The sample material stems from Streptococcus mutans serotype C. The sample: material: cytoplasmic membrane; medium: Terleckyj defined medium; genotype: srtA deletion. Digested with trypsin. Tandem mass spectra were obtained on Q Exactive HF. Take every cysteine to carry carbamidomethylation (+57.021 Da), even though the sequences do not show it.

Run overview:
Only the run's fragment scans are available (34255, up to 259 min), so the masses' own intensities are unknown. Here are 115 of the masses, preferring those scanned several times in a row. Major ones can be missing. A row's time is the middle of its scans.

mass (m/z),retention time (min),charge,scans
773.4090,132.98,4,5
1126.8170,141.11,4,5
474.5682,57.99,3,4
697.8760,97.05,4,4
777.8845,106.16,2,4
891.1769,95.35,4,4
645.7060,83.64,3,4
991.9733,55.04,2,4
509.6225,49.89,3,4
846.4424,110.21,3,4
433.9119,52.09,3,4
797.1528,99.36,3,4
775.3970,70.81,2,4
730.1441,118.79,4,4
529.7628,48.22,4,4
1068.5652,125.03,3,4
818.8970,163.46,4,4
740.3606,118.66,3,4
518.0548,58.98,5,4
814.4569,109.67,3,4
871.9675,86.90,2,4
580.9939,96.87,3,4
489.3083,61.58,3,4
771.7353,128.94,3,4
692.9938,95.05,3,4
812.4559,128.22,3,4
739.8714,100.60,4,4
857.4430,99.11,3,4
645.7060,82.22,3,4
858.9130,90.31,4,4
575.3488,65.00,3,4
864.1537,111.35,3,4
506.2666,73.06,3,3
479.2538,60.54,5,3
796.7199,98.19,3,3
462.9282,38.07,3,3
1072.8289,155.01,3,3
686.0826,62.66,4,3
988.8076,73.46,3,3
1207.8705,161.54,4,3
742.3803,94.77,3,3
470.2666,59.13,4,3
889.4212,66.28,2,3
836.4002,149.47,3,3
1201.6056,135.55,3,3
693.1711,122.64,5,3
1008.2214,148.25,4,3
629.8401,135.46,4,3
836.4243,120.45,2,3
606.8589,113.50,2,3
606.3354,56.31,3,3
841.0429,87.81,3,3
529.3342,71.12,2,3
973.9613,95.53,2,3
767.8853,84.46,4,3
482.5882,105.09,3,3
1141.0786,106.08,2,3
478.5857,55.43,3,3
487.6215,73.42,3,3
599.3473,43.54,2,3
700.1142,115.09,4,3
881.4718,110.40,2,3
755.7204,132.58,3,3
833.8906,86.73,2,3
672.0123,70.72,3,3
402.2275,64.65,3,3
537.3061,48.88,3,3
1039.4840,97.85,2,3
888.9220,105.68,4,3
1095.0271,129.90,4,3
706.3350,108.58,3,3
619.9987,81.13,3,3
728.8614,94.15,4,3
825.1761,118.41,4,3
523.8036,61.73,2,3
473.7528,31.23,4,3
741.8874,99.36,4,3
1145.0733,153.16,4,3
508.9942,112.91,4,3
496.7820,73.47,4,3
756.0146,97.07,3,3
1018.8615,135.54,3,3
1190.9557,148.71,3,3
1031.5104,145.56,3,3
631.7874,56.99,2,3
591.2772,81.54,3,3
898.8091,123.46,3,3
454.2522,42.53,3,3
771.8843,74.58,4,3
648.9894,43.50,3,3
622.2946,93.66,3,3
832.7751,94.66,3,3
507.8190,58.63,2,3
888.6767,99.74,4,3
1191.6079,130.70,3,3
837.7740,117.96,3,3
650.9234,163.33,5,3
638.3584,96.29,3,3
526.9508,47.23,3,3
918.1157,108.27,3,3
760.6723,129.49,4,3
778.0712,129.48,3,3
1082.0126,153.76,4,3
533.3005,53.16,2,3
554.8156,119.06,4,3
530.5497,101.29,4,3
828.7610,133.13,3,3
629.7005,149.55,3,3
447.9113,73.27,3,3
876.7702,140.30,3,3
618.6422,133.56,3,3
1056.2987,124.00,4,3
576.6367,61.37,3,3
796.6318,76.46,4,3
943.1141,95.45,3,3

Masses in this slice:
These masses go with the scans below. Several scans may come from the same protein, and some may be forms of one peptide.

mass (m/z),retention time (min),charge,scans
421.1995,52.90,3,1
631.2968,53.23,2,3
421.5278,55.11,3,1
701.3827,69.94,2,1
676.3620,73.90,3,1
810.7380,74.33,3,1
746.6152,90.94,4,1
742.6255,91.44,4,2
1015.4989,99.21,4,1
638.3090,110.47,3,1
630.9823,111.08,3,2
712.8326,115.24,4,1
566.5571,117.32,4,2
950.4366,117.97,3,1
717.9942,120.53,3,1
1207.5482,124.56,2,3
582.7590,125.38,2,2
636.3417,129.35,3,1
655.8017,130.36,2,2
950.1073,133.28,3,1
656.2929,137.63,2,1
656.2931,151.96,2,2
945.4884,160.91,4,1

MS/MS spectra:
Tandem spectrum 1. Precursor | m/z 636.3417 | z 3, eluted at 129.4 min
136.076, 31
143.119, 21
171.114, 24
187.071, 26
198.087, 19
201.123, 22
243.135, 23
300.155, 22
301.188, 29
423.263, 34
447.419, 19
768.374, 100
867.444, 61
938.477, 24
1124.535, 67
Marked peaks: nothing assigned
Proposed sequence: not identified

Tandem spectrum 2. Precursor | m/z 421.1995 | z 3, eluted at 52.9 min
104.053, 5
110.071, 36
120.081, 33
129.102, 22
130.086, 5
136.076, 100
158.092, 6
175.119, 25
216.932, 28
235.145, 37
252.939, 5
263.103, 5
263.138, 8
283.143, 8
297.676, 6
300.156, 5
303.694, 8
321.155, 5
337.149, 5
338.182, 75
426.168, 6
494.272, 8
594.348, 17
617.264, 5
Marked peaks:
175.119 y1
338.182 y2
494.272 y4
263.138 b2
158.092 y1-NH3
321.155 y2-NH3
235.145 a2
263.103 internal FD
426.168 internal YFD
120.081 immonium F
136.076 immonium Y
Proposed sequence: VYFDENGVYR
Confidence in the match: fairly confident

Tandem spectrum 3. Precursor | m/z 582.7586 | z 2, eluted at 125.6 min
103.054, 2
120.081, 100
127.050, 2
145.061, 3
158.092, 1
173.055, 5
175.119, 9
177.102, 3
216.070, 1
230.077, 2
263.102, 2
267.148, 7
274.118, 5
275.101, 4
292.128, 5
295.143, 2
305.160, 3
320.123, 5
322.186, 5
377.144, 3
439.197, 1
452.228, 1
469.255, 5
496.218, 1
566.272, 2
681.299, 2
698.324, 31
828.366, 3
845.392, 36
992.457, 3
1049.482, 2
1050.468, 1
Marked peaks:
175.119 y1
322.186 y2
469.255 y3
698.324 y5
845.392 y6
992.457 y7
1049.482 y8
173.055 b2
320.123 b3
158.092 y1-NH3
305.160 y2-NH3
452.228 y3-NH3
566.272 y4-NH3
681.299 y5-NH3
828.366 y6-NH3
145.061 a2
292.128 a3
230.077 internal DN
263.102 internal FD
267.148 internal FF-CO
295.143 internal FF
377.144 internal FDN
120.081 immonium F
Proposed sequence: N(deam)GFFDNFFR
Confidence in the match: confident

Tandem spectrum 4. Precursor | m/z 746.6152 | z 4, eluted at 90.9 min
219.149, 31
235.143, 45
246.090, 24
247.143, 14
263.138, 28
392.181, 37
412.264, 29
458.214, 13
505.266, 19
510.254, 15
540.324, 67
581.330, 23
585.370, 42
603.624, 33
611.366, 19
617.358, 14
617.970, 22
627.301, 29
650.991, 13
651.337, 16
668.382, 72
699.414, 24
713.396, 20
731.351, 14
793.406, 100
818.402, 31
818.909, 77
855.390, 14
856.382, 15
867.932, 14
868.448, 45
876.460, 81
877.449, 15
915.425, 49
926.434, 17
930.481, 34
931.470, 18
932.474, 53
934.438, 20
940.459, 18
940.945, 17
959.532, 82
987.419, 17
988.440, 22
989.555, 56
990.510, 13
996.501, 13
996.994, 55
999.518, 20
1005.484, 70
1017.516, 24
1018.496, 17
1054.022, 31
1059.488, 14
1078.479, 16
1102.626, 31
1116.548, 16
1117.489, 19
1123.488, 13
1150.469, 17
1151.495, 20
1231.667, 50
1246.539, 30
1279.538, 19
Marked peaks:
581.330 y5
793.406 y7
1005.484 y9
934.438 y17++
412.264 b4
540.324 b5
611.366 b6
668.382 b7
930.481 b9
1017.516 b10
940.459 b18++
1018.496 y19-H2O++
999.518 b10-H2O
Proposed sequence: RALAQAGFDSVQVVEAQAVPDPDFSTVK, carrying a calcium ion in place of two protons (+37.947 Da) at an undetermined site
Confidence in the match: tentative

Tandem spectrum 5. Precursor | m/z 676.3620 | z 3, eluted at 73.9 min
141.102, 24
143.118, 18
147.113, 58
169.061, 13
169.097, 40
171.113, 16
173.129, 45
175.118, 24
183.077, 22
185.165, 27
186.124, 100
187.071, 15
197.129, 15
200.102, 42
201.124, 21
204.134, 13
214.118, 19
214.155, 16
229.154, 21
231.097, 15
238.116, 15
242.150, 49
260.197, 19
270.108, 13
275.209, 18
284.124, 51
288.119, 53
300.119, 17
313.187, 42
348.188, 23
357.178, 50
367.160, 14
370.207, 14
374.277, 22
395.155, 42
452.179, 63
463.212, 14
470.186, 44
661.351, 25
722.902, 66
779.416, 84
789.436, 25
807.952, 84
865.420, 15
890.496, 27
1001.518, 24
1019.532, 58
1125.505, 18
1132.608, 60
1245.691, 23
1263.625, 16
Marked peaks:
147.113 y1
275.209 y2
374.277 y3
661.351 y6
789.436 y7
890.496 y8
1019.532 y9
1132.608 y10
1245.691 y11
722.902 y13++
807.952 y15++
183.077 b2
284.124 b3
470.186 b5
1001.518 y9-H2O
395.155 b4-H2O
452.179 b5-H2O
143.118 internal GL-CO
169.061 internal EG-H2O
171.113 internal GL
186.124 internal KG
187.071 internal EG
200.102 internal AQ
214.155 internal QL-CO
231.097 internal TE
242.150 internal QL
270.108 internal TEG-H2O
288.119 internal TEG
313.187 internal LAQ
370.207 internal GLAQ
Proposed sequence: (pyro)-QATEGLAQLIETKGDDVKK
Confidence in the match: confident

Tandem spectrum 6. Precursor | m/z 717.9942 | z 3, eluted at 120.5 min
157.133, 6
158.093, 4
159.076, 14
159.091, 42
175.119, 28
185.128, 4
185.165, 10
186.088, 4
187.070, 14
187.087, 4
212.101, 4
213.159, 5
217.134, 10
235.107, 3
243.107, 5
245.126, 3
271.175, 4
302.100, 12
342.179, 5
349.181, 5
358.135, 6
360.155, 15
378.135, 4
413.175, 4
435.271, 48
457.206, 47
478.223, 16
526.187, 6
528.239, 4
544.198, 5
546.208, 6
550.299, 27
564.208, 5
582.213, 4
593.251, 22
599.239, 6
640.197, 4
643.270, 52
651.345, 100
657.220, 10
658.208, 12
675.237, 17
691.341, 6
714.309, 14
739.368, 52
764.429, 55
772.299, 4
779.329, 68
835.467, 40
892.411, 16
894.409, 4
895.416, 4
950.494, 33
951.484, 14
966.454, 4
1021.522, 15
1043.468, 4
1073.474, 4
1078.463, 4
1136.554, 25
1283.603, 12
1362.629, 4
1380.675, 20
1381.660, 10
Marked peaks:
175.119 y1
435.271 y3
550.299 y4
651.345 y5
764.429 y6
835.467 y7
950.494 y8
1021.522 y9
1136.554 y10
1380.675 y12
739.368 y13++
187.070 b2
302.100 b3
544.198 b6
675.237 b7
772.299 b8
158.093 y1-NH3
271.175 y2-NH3
526.187 b6-H2O
658.208 b7-NH3
159.076 a2
157.133 internal AL-CO
185.128 internal AL
186.088 internal GQ
217.134 internal PF-CO
243.107 internal GGQ
245.126 internal PF
342.179 internal PPF
358.135 internal DGGQ
360.155 internal PFD
457.206 internal PPFD
643.270 internal PPFDAD
Proposed sequence: GEDGGQMPPFDADALTDFIR
Confidence in the match: confident

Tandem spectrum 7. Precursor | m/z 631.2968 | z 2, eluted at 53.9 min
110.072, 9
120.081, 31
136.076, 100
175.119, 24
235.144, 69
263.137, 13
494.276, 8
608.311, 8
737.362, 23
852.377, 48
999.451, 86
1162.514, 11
The same neutral mass as scan 2, in a different charge state. The peaks in common include that scan's b2, y1 and y4.
Marked peaks:
175.119 y1
494.276 y4
608.311 y5
737.362 y6
852.377 y7
999.451 y8
1162.514 y9
263.137 b2
235.144 a2
120.081 immonium F
136.076 immonium Y
Proposed sequence: VYFDENGVYR
Confidence in the match: confident

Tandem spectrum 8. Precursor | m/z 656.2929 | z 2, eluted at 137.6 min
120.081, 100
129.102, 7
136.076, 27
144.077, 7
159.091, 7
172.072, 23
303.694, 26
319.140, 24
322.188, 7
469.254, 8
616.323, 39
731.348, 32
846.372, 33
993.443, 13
Compared with scan 3, this peptide measures about 147.07 Da heavier. Shifted by that mass: scan 3's y1 to 322.188 (y2 here), y2 to 469.254 (y3 here), y3 to 616.323 (y4 here).
Marked peaks:
322.188 y2
469.254 y3
616.323 y4
731.348 y5
846.372 y6
993.443 y7
172.072 b2
319.140 b3
144.077 a2
120.081 immonium F
Proposed sequence: NGFFDN(deam)FFRF
Confidence in the match: confident

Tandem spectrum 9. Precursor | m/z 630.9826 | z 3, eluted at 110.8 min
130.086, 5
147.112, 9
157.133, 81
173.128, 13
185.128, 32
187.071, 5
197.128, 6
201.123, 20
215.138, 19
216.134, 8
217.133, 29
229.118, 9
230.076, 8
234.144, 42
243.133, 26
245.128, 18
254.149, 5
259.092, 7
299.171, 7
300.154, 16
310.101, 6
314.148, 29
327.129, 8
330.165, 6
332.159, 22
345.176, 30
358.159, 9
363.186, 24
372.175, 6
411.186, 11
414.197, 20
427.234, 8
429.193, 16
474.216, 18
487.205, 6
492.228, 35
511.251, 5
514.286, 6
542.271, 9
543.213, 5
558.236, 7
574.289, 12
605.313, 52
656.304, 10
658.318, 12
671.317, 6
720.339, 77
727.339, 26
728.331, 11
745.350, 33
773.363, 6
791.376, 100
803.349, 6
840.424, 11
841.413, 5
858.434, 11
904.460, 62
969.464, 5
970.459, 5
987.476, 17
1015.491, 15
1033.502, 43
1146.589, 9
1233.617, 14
Marked peaks:
147.112 y1
234.144 y2
363.186 y3
492.228 y4
605.313 y5
720.339 y6
791.376 y7
904.460 y8
1033.502 y9
1146.589 y10
1233.617 y11
185.128 b2
299.171 b3
414.197 b4
511.251 b5
658.318 b6
745.350 b7
858.434 b8
987.476 b9
130.086 y1-NH3
216.134 y2-H2O
345.176 y3-H2O
474.216 y4-H2O
773.363 y7-H2O
1015.491 y9-H2O
727.339 b7-H2O
840.424 b8-H2O
841.413 b8-NH3
969.464 b9-H2O
157.133 a2
173.128 internal SI-CO
187.071 internal AD
201.123 internal SI
215.138 internal IE-CO
217.133 internal PF-CO
229.118 internal DL
230.076 internal ND
243.133 internal IE
245.128 internal PF
259.092 internal EE
300.154 internal LAD
314.148 internal PFS-H2O
327.129 internal NDP
330.165 internal SIE
332.159 internal PFS
358.159 internal DLE
372.175 internal LEE
487.205 internal DLEE
574.289 internal PFSIE
Proposed sequence: AINDPFSIELADLEESK
Confidence in the match: confident

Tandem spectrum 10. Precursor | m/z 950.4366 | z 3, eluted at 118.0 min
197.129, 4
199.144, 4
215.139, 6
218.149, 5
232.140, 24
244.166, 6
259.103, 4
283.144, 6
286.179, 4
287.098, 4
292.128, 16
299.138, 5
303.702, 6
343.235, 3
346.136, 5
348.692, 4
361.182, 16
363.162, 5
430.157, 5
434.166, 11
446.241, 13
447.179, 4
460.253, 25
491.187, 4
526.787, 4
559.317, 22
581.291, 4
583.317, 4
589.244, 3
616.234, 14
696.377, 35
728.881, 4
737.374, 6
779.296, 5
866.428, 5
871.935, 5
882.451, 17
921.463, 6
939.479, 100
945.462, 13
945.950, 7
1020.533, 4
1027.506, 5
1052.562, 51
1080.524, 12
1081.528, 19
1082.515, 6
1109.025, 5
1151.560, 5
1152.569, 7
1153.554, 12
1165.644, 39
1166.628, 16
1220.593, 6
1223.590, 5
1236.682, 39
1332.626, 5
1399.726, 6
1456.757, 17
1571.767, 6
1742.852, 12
Marked peaks:
232.140 y2
361.182 y3
460.253 y4
559.317 y5
696.377 y6
348.692 y6++
882.451 y7
939.479 y8
1052.562 y9
526.787 y9++
1165.644 y10
583.317 y10++
1236.682 y11
1399.726 y12
1456.757 y13
728.881 y13++
1571.767 y14
1742.852 y16
871.935 y16++
945.462 y17++
921.463 y8-H2O
430.157 b5-H2O
616.234 b6-H2O
779.296 b7-H2O
199.144 internal VV
287.098 internal GND
292.128 internal GYA
434.166 internal FGND
Proposed sequence: TSSGN(deam)WYYFGNDGYALIGWHVVEGR
Confidence in the match: doubtful
Alternative assignments: TSSGNWYYFGNDGYALIGWHVVEGR isolated at M+1 - doubtful

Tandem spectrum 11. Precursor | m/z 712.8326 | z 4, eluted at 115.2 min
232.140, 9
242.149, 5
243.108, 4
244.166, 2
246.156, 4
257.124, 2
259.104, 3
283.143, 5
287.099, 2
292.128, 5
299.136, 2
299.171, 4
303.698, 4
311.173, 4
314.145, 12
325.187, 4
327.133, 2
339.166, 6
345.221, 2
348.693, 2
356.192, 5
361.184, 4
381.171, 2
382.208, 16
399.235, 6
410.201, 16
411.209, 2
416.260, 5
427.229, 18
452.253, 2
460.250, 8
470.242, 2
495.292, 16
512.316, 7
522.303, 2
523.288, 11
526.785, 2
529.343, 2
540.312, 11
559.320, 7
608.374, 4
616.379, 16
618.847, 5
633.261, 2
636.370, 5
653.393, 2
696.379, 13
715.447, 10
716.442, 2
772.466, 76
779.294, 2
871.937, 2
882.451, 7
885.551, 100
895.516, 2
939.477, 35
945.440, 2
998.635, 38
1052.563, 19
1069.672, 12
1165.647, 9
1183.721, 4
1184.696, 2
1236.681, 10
Marked peaks:
232.140 y2
361.184 y3
460.250 y4
559.320 y5
696.379 y6
348.693 y6++
882.451 y7
939.477 y8
470.242 y8++
1052.563 y9
526.785 y9++
1165.647 y10
1236.681 y11
618.847 y11++
871.937 y16++
633.261 b6
779.294 b7-NH3
259.104 internal SGN
287.099 internal GND
292.128 internal GYA
Proposed sequence: TSSGNWYYFGNDGYALIGWHVVEGR
Confidence in the match: confident

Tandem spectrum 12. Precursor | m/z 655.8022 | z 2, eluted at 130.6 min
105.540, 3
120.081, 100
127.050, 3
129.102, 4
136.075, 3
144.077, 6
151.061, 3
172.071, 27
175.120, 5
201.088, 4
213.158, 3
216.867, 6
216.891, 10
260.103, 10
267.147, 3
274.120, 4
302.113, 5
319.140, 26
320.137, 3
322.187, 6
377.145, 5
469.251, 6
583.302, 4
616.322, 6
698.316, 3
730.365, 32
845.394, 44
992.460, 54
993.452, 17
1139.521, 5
Compared with scan 8, this peptide measures about 0.98 Da lighter. The peaks in common include that scan's b2, b3, y2, y3 and y4. Shifted by that mass: that scan's y5 to 730.365, y6 to 845.394, y7 to 992.460.
Marked peaks:
322.187 y2
469.251 y3
616.322 y4
730.365 y5
845.394 y6
992.460 y7
1139.521 y8
172.071 b2
319.140 b3
302.113 b3-NH3
144.077 a2
377.145 internal FDN
120.081 immonium F
Proposed sequence: NGFFDNFFRF
Confidence in the match: confident

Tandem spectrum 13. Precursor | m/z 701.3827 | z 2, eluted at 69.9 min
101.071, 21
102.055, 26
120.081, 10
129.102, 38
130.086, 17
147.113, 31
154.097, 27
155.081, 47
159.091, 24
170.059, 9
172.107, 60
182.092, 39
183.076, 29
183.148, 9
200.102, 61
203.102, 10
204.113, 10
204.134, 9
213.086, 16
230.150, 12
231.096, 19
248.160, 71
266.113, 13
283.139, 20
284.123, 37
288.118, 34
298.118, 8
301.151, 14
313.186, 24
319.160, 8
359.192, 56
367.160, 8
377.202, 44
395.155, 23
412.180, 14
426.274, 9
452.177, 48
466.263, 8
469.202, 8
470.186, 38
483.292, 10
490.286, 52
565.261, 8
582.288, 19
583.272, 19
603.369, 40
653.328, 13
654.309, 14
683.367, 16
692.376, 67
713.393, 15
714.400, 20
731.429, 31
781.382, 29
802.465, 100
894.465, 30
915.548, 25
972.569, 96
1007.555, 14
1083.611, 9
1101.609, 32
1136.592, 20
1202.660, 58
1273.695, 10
Marked peaks:
147.113 y1
248.160 y2
377.202 y3
490.286 y4
603.369 y5
731.429 y6
802.465 y7
915.548 y8
972.569 y9
1101.609 y10
1202.660 y11
1273.695 y12
200.102 b2
301.151 b3
129.102 y1-H2O
130.086 y1-NH3
230.150 y2-H2O
359.192 y3-H2O
714.400 y6-NH3
1083.611 y10-H2O
182.092 b2-H2O
183.076 b2-NH3
283.139 b3-H2O
284.123 b3-NH3
412.180 b4-H2O
469.202 b5-H2O
470.186 b5-NH3
582.288 b6-H2O
583.272 b6-NH3
653.328 b7-H2O
654.309 b7-NH3
781.382 b8-H2O
894.465 b9-H2O
1007.555 b10-H2O
1136.592 b11-H2O
101.071 a1
172.107 a2
692.376 parent-H2O++
203.102 internal TE-CO
213.086 internal TE-H2O
231.096 internal TE
288.118 internal TEG
313.186 internal LAQ
102.055 immonium E
Proposed sequence: QATEGLAQLIETK
Confidence in the match: confident

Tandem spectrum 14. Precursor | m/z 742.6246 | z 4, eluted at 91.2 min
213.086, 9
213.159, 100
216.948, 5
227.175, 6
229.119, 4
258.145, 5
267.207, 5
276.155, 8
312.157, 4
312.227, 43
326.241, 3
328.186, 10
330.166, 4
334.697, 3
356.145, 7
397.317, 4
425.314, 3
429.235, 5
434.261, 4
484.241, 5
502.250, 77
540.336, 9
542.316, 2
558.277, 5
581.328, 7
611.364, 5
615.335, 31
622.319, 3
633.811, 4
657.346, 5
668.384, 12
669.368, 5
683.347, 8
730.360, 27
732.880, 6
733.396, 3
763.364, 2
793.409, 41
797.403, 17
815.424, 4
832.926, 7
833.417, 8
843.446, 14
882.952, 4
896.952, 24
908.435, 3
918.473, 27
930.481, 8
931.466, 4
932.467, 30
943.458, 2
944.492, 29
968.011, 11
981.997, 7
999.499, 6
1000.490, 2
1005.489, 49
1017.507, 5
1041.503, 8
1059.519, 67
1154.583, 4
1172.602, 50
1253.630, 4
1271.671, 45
Marked peaks: nothing assigned
Proposed sequence: not identified

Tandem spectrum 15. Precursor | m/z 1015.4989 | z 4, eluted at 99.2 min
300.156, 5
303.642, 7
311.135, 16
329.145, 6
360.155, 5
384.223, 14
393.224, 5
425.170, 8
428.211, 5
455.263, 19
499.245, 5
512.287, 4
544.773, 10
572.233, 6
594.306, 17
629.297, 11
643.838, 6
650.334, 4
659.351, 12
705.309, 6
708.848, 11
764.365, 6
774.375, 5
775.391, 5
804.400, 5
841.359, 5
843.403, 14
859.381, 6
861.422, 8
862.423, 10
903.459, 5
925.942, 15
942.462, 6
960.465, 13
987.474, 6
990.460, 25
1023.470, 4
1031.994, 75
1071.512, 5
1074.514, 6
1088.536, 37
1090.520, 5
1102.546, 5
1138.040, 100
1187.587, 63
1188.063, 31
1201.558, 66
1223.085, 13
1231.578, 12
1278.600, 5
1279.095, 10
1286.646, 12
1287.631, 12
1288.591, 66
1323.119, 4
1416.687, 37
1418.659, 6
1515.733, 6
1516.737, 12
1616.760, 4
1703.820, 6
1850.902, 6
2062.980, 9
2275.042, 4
Marked peaks:
393.224 y3
650.334 y5
764.365 y6
990.460 y8
1201.558 y10
1288.591 y11
1416.687 y12
708.848 y12++
1515.733 y13
1703.820 y15
1850.902 y16
925.942 y16++
2062.980 y18
1031.994 y18++
2275.042 y20
1138.040 y20++
1223.085 y22++
384.223 b4
455.263 b5
512.287 b6
659.351 b7
774.375 b8
861.422 b9
960.465 b10
1088.536 b11
1187.587 b12
1023.470 y18-NH3++
1278.600 y23-NH3++
843.403 b9-H2O
942.462 b10-H2O
1071.512 b11-NH3
300.156 internal VEA
311.135 internal EAQ-H2O
329.145 internal EAQ
360.155 internal PDF
428.211 internal VEAQ
572.233 internal PDPDF
1279.095 y23-NH3++ iso1
Proposed sequence: ALAQAGFDSVQVVEAQAVPDPDFSTVKSPNPENQEAFR
Confidence in the match: confident

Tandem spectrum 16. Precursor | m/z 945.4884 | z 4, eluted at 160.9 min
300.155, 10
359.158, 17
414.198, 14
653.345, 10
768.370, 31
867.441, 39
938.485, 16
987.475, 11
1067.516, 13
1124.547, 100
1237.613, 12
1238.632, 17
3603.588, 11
Marked peaks: nothing assigned
Proposed sequence: no confident match

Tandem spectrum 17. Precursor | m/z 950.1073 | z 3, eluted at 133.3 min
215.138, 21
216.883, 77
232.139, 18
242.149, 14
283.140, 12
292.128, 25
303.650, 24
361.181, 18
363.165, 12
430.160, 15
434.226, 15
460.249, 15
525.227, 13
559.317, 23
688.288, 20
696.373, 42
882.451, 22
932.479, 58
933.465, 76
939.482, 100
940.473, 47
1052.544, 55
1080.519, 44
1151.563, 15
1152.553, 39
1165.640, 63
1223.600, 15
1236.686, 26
Same neutral mass as scan 11, in a different charge state, but 18 min later. Recurring here: that scan's y3, y4, y5, y6, y7, y8, y10 and y11.
Marked peaks:
232.139 y2
361.181 y3
460.249 y4
559.317 y5
696.373 y6
882.451 y7
939.482 y8
1165.640 y10
1236.686 y11
292.128 internal GYA
Proposed sequence: TSSGNWYYFGNDGYALIGWHVVEGR
Confidence in the match: fairly confident

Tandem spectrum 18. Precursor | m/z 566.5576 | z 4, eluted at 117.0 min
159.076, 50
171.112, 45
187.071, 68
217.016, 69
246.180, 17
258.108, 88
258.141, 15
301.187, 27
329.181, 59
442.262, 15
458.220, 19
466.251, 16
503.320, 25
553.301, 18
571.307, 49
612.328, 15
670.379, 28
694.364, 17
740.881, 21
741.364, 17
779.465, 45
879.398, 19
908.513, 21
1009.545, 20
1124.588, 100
Marked peaks: nothing assigned
Proposed sequence: not identified

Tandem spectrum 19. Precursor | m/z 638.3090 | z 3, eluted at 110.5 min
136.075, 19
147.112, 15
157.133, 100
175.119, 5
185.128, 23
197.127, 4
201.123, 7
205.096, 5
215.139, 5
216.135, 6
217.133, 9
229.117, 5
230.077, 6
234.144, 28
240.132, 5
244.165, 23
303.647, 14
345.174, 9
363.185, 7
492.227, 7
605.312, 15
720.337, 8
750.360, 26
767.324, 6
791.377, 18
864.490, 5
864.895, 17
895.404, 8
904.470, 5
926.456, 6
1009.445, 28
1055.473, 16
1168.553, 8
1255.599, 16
Relative to scan 9, this peptide measures about 21.98 Da heavier. Recurring here: that scan's y1, y2, y3, y4, y5, y6, y7 and y8. Moved by the same mass: scan 9's b9 to 1009.445, y9 to 1055.473, y10 to 1168.553, y11 to 1255.599.
Marked peaks:
147.112 y1
234.144 y2
363.185 y3
492.227 y4
605.312 y5
720.337 y6
791.377 y7
904.470 y8
1055.473 y9
1168.553 y10
1255.599 y11
750.360 y13++
864.895 y15++
185.128 b2
1009.445 b9
216.135 y2-H2O
345.174 y3-H2O
157.133 a2
201.123 internal SI
229.117 internal DL
230.077 internal ND
Proposed sequence: AINDPFSIELADLEESK plus a sodium ion in place of a proton (+21.982 Da), site not determined
Confidence in the match: fairly confident

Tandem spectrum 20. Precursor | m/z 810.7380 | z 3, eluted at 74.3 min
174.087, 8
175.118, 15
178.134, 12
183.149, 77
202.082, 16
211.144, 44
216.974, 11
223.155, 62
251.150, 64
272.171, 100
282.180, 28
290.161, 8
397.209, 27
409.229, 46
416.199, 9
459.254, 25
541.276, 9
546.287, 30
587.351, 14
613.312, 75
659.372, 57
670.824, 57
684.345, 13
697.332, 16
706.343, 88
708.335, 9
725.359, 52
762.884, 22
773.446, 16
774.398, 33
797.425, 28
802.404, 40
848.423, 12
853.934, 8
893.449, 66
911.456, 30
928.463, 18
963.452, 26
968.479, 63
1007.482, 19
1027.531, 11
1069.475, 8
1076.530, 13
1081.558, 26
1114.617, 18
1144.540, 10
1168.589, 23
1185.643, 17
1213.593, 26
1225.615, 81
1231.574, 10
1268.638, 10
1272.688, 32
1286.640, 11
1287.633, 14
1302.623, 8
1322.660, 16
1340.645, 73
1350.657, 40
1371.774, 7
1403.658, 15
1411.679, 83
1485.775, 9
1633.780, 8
Marked peaks:
725.359 y6
893.449 y8
1007.482 y9
1144.540 y10
1231.574 y11
1302.623 y12
1403.658 y13
1633.780 y15
251.150 b2
684.345 b7
797.425 b8
928.463 b9
1027.531 b10
1286.640 b13
708.335 y6-NH3
1213.593 y11-H2O
290.161 b3-H2O
1268.638 b13-H2O
223.155 a2
1287.633 b13 iso1
Proposed sequence: HLGTFAGIMVTASHNPAPFNGYK
Confidence in the match: confident

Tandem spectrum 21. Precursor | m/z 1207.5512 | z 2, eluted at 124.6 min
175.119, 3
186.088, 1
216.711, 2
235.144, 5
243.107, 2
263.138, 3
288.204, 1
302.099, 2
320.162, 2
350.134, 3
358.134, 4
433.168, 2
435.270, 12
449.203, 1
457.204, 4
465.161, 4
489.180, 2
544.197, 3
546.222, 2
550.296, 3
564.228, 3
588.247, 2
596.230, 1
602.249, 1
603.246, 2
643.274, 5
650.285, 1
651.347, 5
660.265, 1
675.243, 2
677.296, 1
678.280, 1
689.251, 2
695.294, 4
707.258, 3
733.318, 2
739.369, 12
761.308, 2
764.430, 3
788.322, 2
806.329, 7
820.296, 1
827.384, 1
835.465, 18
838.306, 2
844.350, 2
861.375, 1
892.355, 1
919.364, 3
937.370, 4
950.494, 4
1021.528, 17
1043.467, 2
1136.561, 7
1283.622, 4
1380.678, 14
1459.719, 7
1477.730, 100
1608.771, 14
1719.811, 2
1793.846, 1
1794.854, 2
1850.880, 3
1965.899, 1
Compared with scan 6, the neutral mass is about 262.13 Da heavier. The peaks in common include scan 6's y5, y6, y7, y8, y9, y10, y12 and y13++. Moved by the same mass: scan 6's b2 to 449.203 (b4 here), b3 to 564.228 (b5 here), b6 to 806.329 (b8 here), b7 to 937.370 (b9 here).
Marked peaks:
175.119 y1
288.204 y2
435.270 y3
550.296 y4
651.347 y5
764.430 y6
835.465 y7
950.494 y8
1021.528 y9
1136.561 y10
1283.622 y11
1380.678 y12
1477.730 y13
739.369 y13++
1608.771 y14
1793.846 y16
1850.880 y17
1965.899 y18
263.138 b2
320.162 b3
449.203 b4
564.228 b5
678.280 b7
806.329 b8
937.370 b9
1459.719 y13-H2O
1719.811 y15-NH3
546.222 b5-H2O
603.246 b6-H2O
660.265 b7-H2O
788.322 b8-H2O
919.364 b9-H2O
235.144 a2
186.088 internal GQ
243.107 internal GGQ
302.099 internal GED
350.134 internal YGE
358.134 internal DGGQ
465.161 internal YGED
643.274 internal PPFDAD
1794.854 y16 iso1
Proposed sequence: VYGEDGGQMPPFDADALTDFIR
Confidence in the match: confident

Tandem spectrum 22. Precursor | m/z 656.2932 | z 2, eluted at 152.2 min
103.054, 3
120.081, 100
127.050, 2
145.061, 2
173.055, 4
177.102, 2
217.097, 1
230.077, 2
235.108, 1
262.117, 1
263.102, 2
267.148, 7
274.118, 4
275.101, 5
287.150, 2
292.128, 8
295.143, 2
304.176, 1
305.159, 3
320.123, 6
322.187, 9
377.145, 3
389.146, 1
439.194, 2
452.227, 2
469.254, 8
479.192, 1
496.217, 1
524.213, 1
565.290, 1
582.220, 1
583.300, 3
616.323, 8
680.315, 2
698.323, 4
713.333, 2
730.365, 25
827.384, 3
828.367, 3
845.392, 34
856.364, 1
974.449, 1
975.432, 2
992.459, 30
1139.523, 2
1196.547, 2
The same precursor as scan 8, but 15 min later. A modification may sit on another residue here, which would move the fragments between the two sites. Recurring here: scan 8's y2, y3 and y4.
Marked peaks:
322.187 y2
469.254 y3
616.323 y4
730.365 y5
845.392 y6
992.459 y7
1139.523 y8
1196.547 y9
173.055 b2
320.123 b3
582.220 b5
304.176 y2-H2O
305.159 y2-NH3
452.227 y3-NH3
713.333 y5-NH3
827.384 y6-H2O
828.367 y6-NH3
974.449 y7-H2O
975.432 y7-NH3
145.061 a2
292.128 a3
230.077 internal DN
235.108 internal FD-CO
262.117 internal NF
263.102 internal FD
267.148 internal FF-CO
295.143 internal FF
377.145 internal FDN
524.213 internal FFDN
565.290 internal NFFR
120.081 immonium F
Proposed sequence: N(deam)GFFDNFFRF
Confidence in the match: confident

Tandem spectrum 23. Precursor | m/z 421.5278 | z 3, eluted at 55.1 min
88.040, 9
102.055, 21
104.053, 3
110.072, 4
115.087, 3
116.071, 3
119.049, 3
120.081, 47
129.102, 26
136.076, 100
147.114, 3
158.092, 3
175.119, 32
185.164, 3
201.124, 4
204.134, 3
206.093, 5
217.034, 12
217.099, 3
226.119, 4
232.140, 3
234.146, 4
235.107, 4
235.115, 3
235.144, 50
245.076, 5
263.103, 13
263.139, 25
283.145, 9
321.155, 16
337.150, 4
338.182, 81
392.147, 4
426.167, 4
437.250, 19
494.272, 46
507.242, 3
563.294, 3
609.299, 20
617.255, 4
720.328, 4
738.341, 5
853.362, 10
Against scan 7, the neutral mass is about 0.98 Da heavier. Shared peaks include that scan's b2, y1 and y4. Shifted by that mass: scan 7's y5 to 609.299, y6 to 738.341, y7 to 853.362.
Marked peaks:
175.119 y1
338.182 y2
437.250 y3
494.272 y4
609.299 y5
738.341 y6
853.362 y7
263.139 b2
158.092 y1-NH3
321.155 y2-NH3
720.328 y6-H2O
235.144 a2
235.107 internal FD-CO
245.076 internal DE
263.103 internal FD
392.147 internal FDE
426.167 internal YFD
88.040 immonium D
102.055 immonium E
120.081 immonium F
136.076 immonium Y
Proposed sequence: VYFDEN(deam)GVYR
Confidence in the match: confident

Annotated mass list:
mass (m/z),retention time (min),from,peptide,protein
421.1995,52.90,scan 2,VYFDENGVYR,gtfC
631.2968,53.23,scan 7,VYFDENGVYR,gtfC
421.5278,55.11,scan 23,VYFDEN(deam)GVYR,gtfC
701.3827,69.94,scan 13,QATEGLAQLIETK,Phosphoglucomutase (A0AAX1K4R5)
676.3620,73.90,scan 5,(pyro)-QATEGLAQLIETKGDDVKK,Phosphoglucomutase (A0AAX1K4R5)
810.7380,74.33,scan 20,HLGTFAGIMVTASHNPAPFNGYK,Phosphoglucomutase (A0AAX1K4R5)
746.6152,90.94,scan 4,RALAQAGFDSVQVVEAQAVPDPDFSTVK with a calcium ion in place of two protons (+37.947 Da); the site is not settled (only a guess),"Phosphoglucomutase (A0AAX1K4R5), if the peptide is right"
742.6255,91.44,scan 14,unlabelled,-
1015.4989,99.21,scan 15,ALAQAGFDSVQVVEAQAVPDPDFSTVKSPNPENQEAFR,Phosphoglucomutase (A0AAX1K4R5)
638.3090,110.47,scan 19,"AINDPFSIELADLEESK and a sodium ion in place of a proton (+21.982 Da), position not fixed by the fragments",Phosphoglucomutase (A0AAX1K4R5)
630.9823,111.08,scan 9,AINDPFSIELADLEESK,Phosphoglucomutase (A0AAX1K4R5)
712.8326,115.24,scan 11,TSSGNWYYFGNDGYALIGWHVVEGR,gtfC
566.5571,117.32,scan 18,unlabelled,-
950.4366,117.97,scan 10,TSSGN(deam)WYYFGNDGYALIGWHVVEGR (only a guess),"gtfC, if the peptide is right"
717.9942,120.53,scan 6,GEDGGQMPPFDADALTDFIR,Phosphoglucomutase (A0AAX1K4R5)
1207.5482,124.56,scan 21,VYGEDGGQMPPFDADALTDFIR,Phosphoglucomutase (A0AAX1K4R5)
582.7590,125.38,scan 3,N(deam)GFFDNFFR,gtfC
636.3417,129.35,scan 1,unlabelled,-
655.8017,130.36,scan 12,NGFFDNFFRF,gtfC
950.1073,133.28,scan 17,TSSGNWYYFGNDGYALIGWHVVEGR,gtfC
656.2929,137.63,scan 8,NGFFDN(deam)FFRF,gtfC
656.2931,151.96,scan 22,N(deam)GFFDNFFRF,gtfC
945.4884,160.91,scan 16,unlabelled,-

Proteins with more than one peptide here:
- Scans 2, 3, 7, 8, 11, 12, 17, 22 and 23: 4 peptides of Glucosyltransferase-SI (gtfC, P13470). These scans cover residues 1378-1402, 1404-1413 and 1446-1455 of its 1455 residues. Scan 10 may belong here too.
- Scans 5, 6, 9, 13, 15, 19, 20 and 21: 7 peptides of Phosphoglucomutase (IGS65_002860, A0AAX1K4R5). These scans cover residues 65-83, 132-193 and 248-285 of its 571 residues. Scan 4 may belong here too.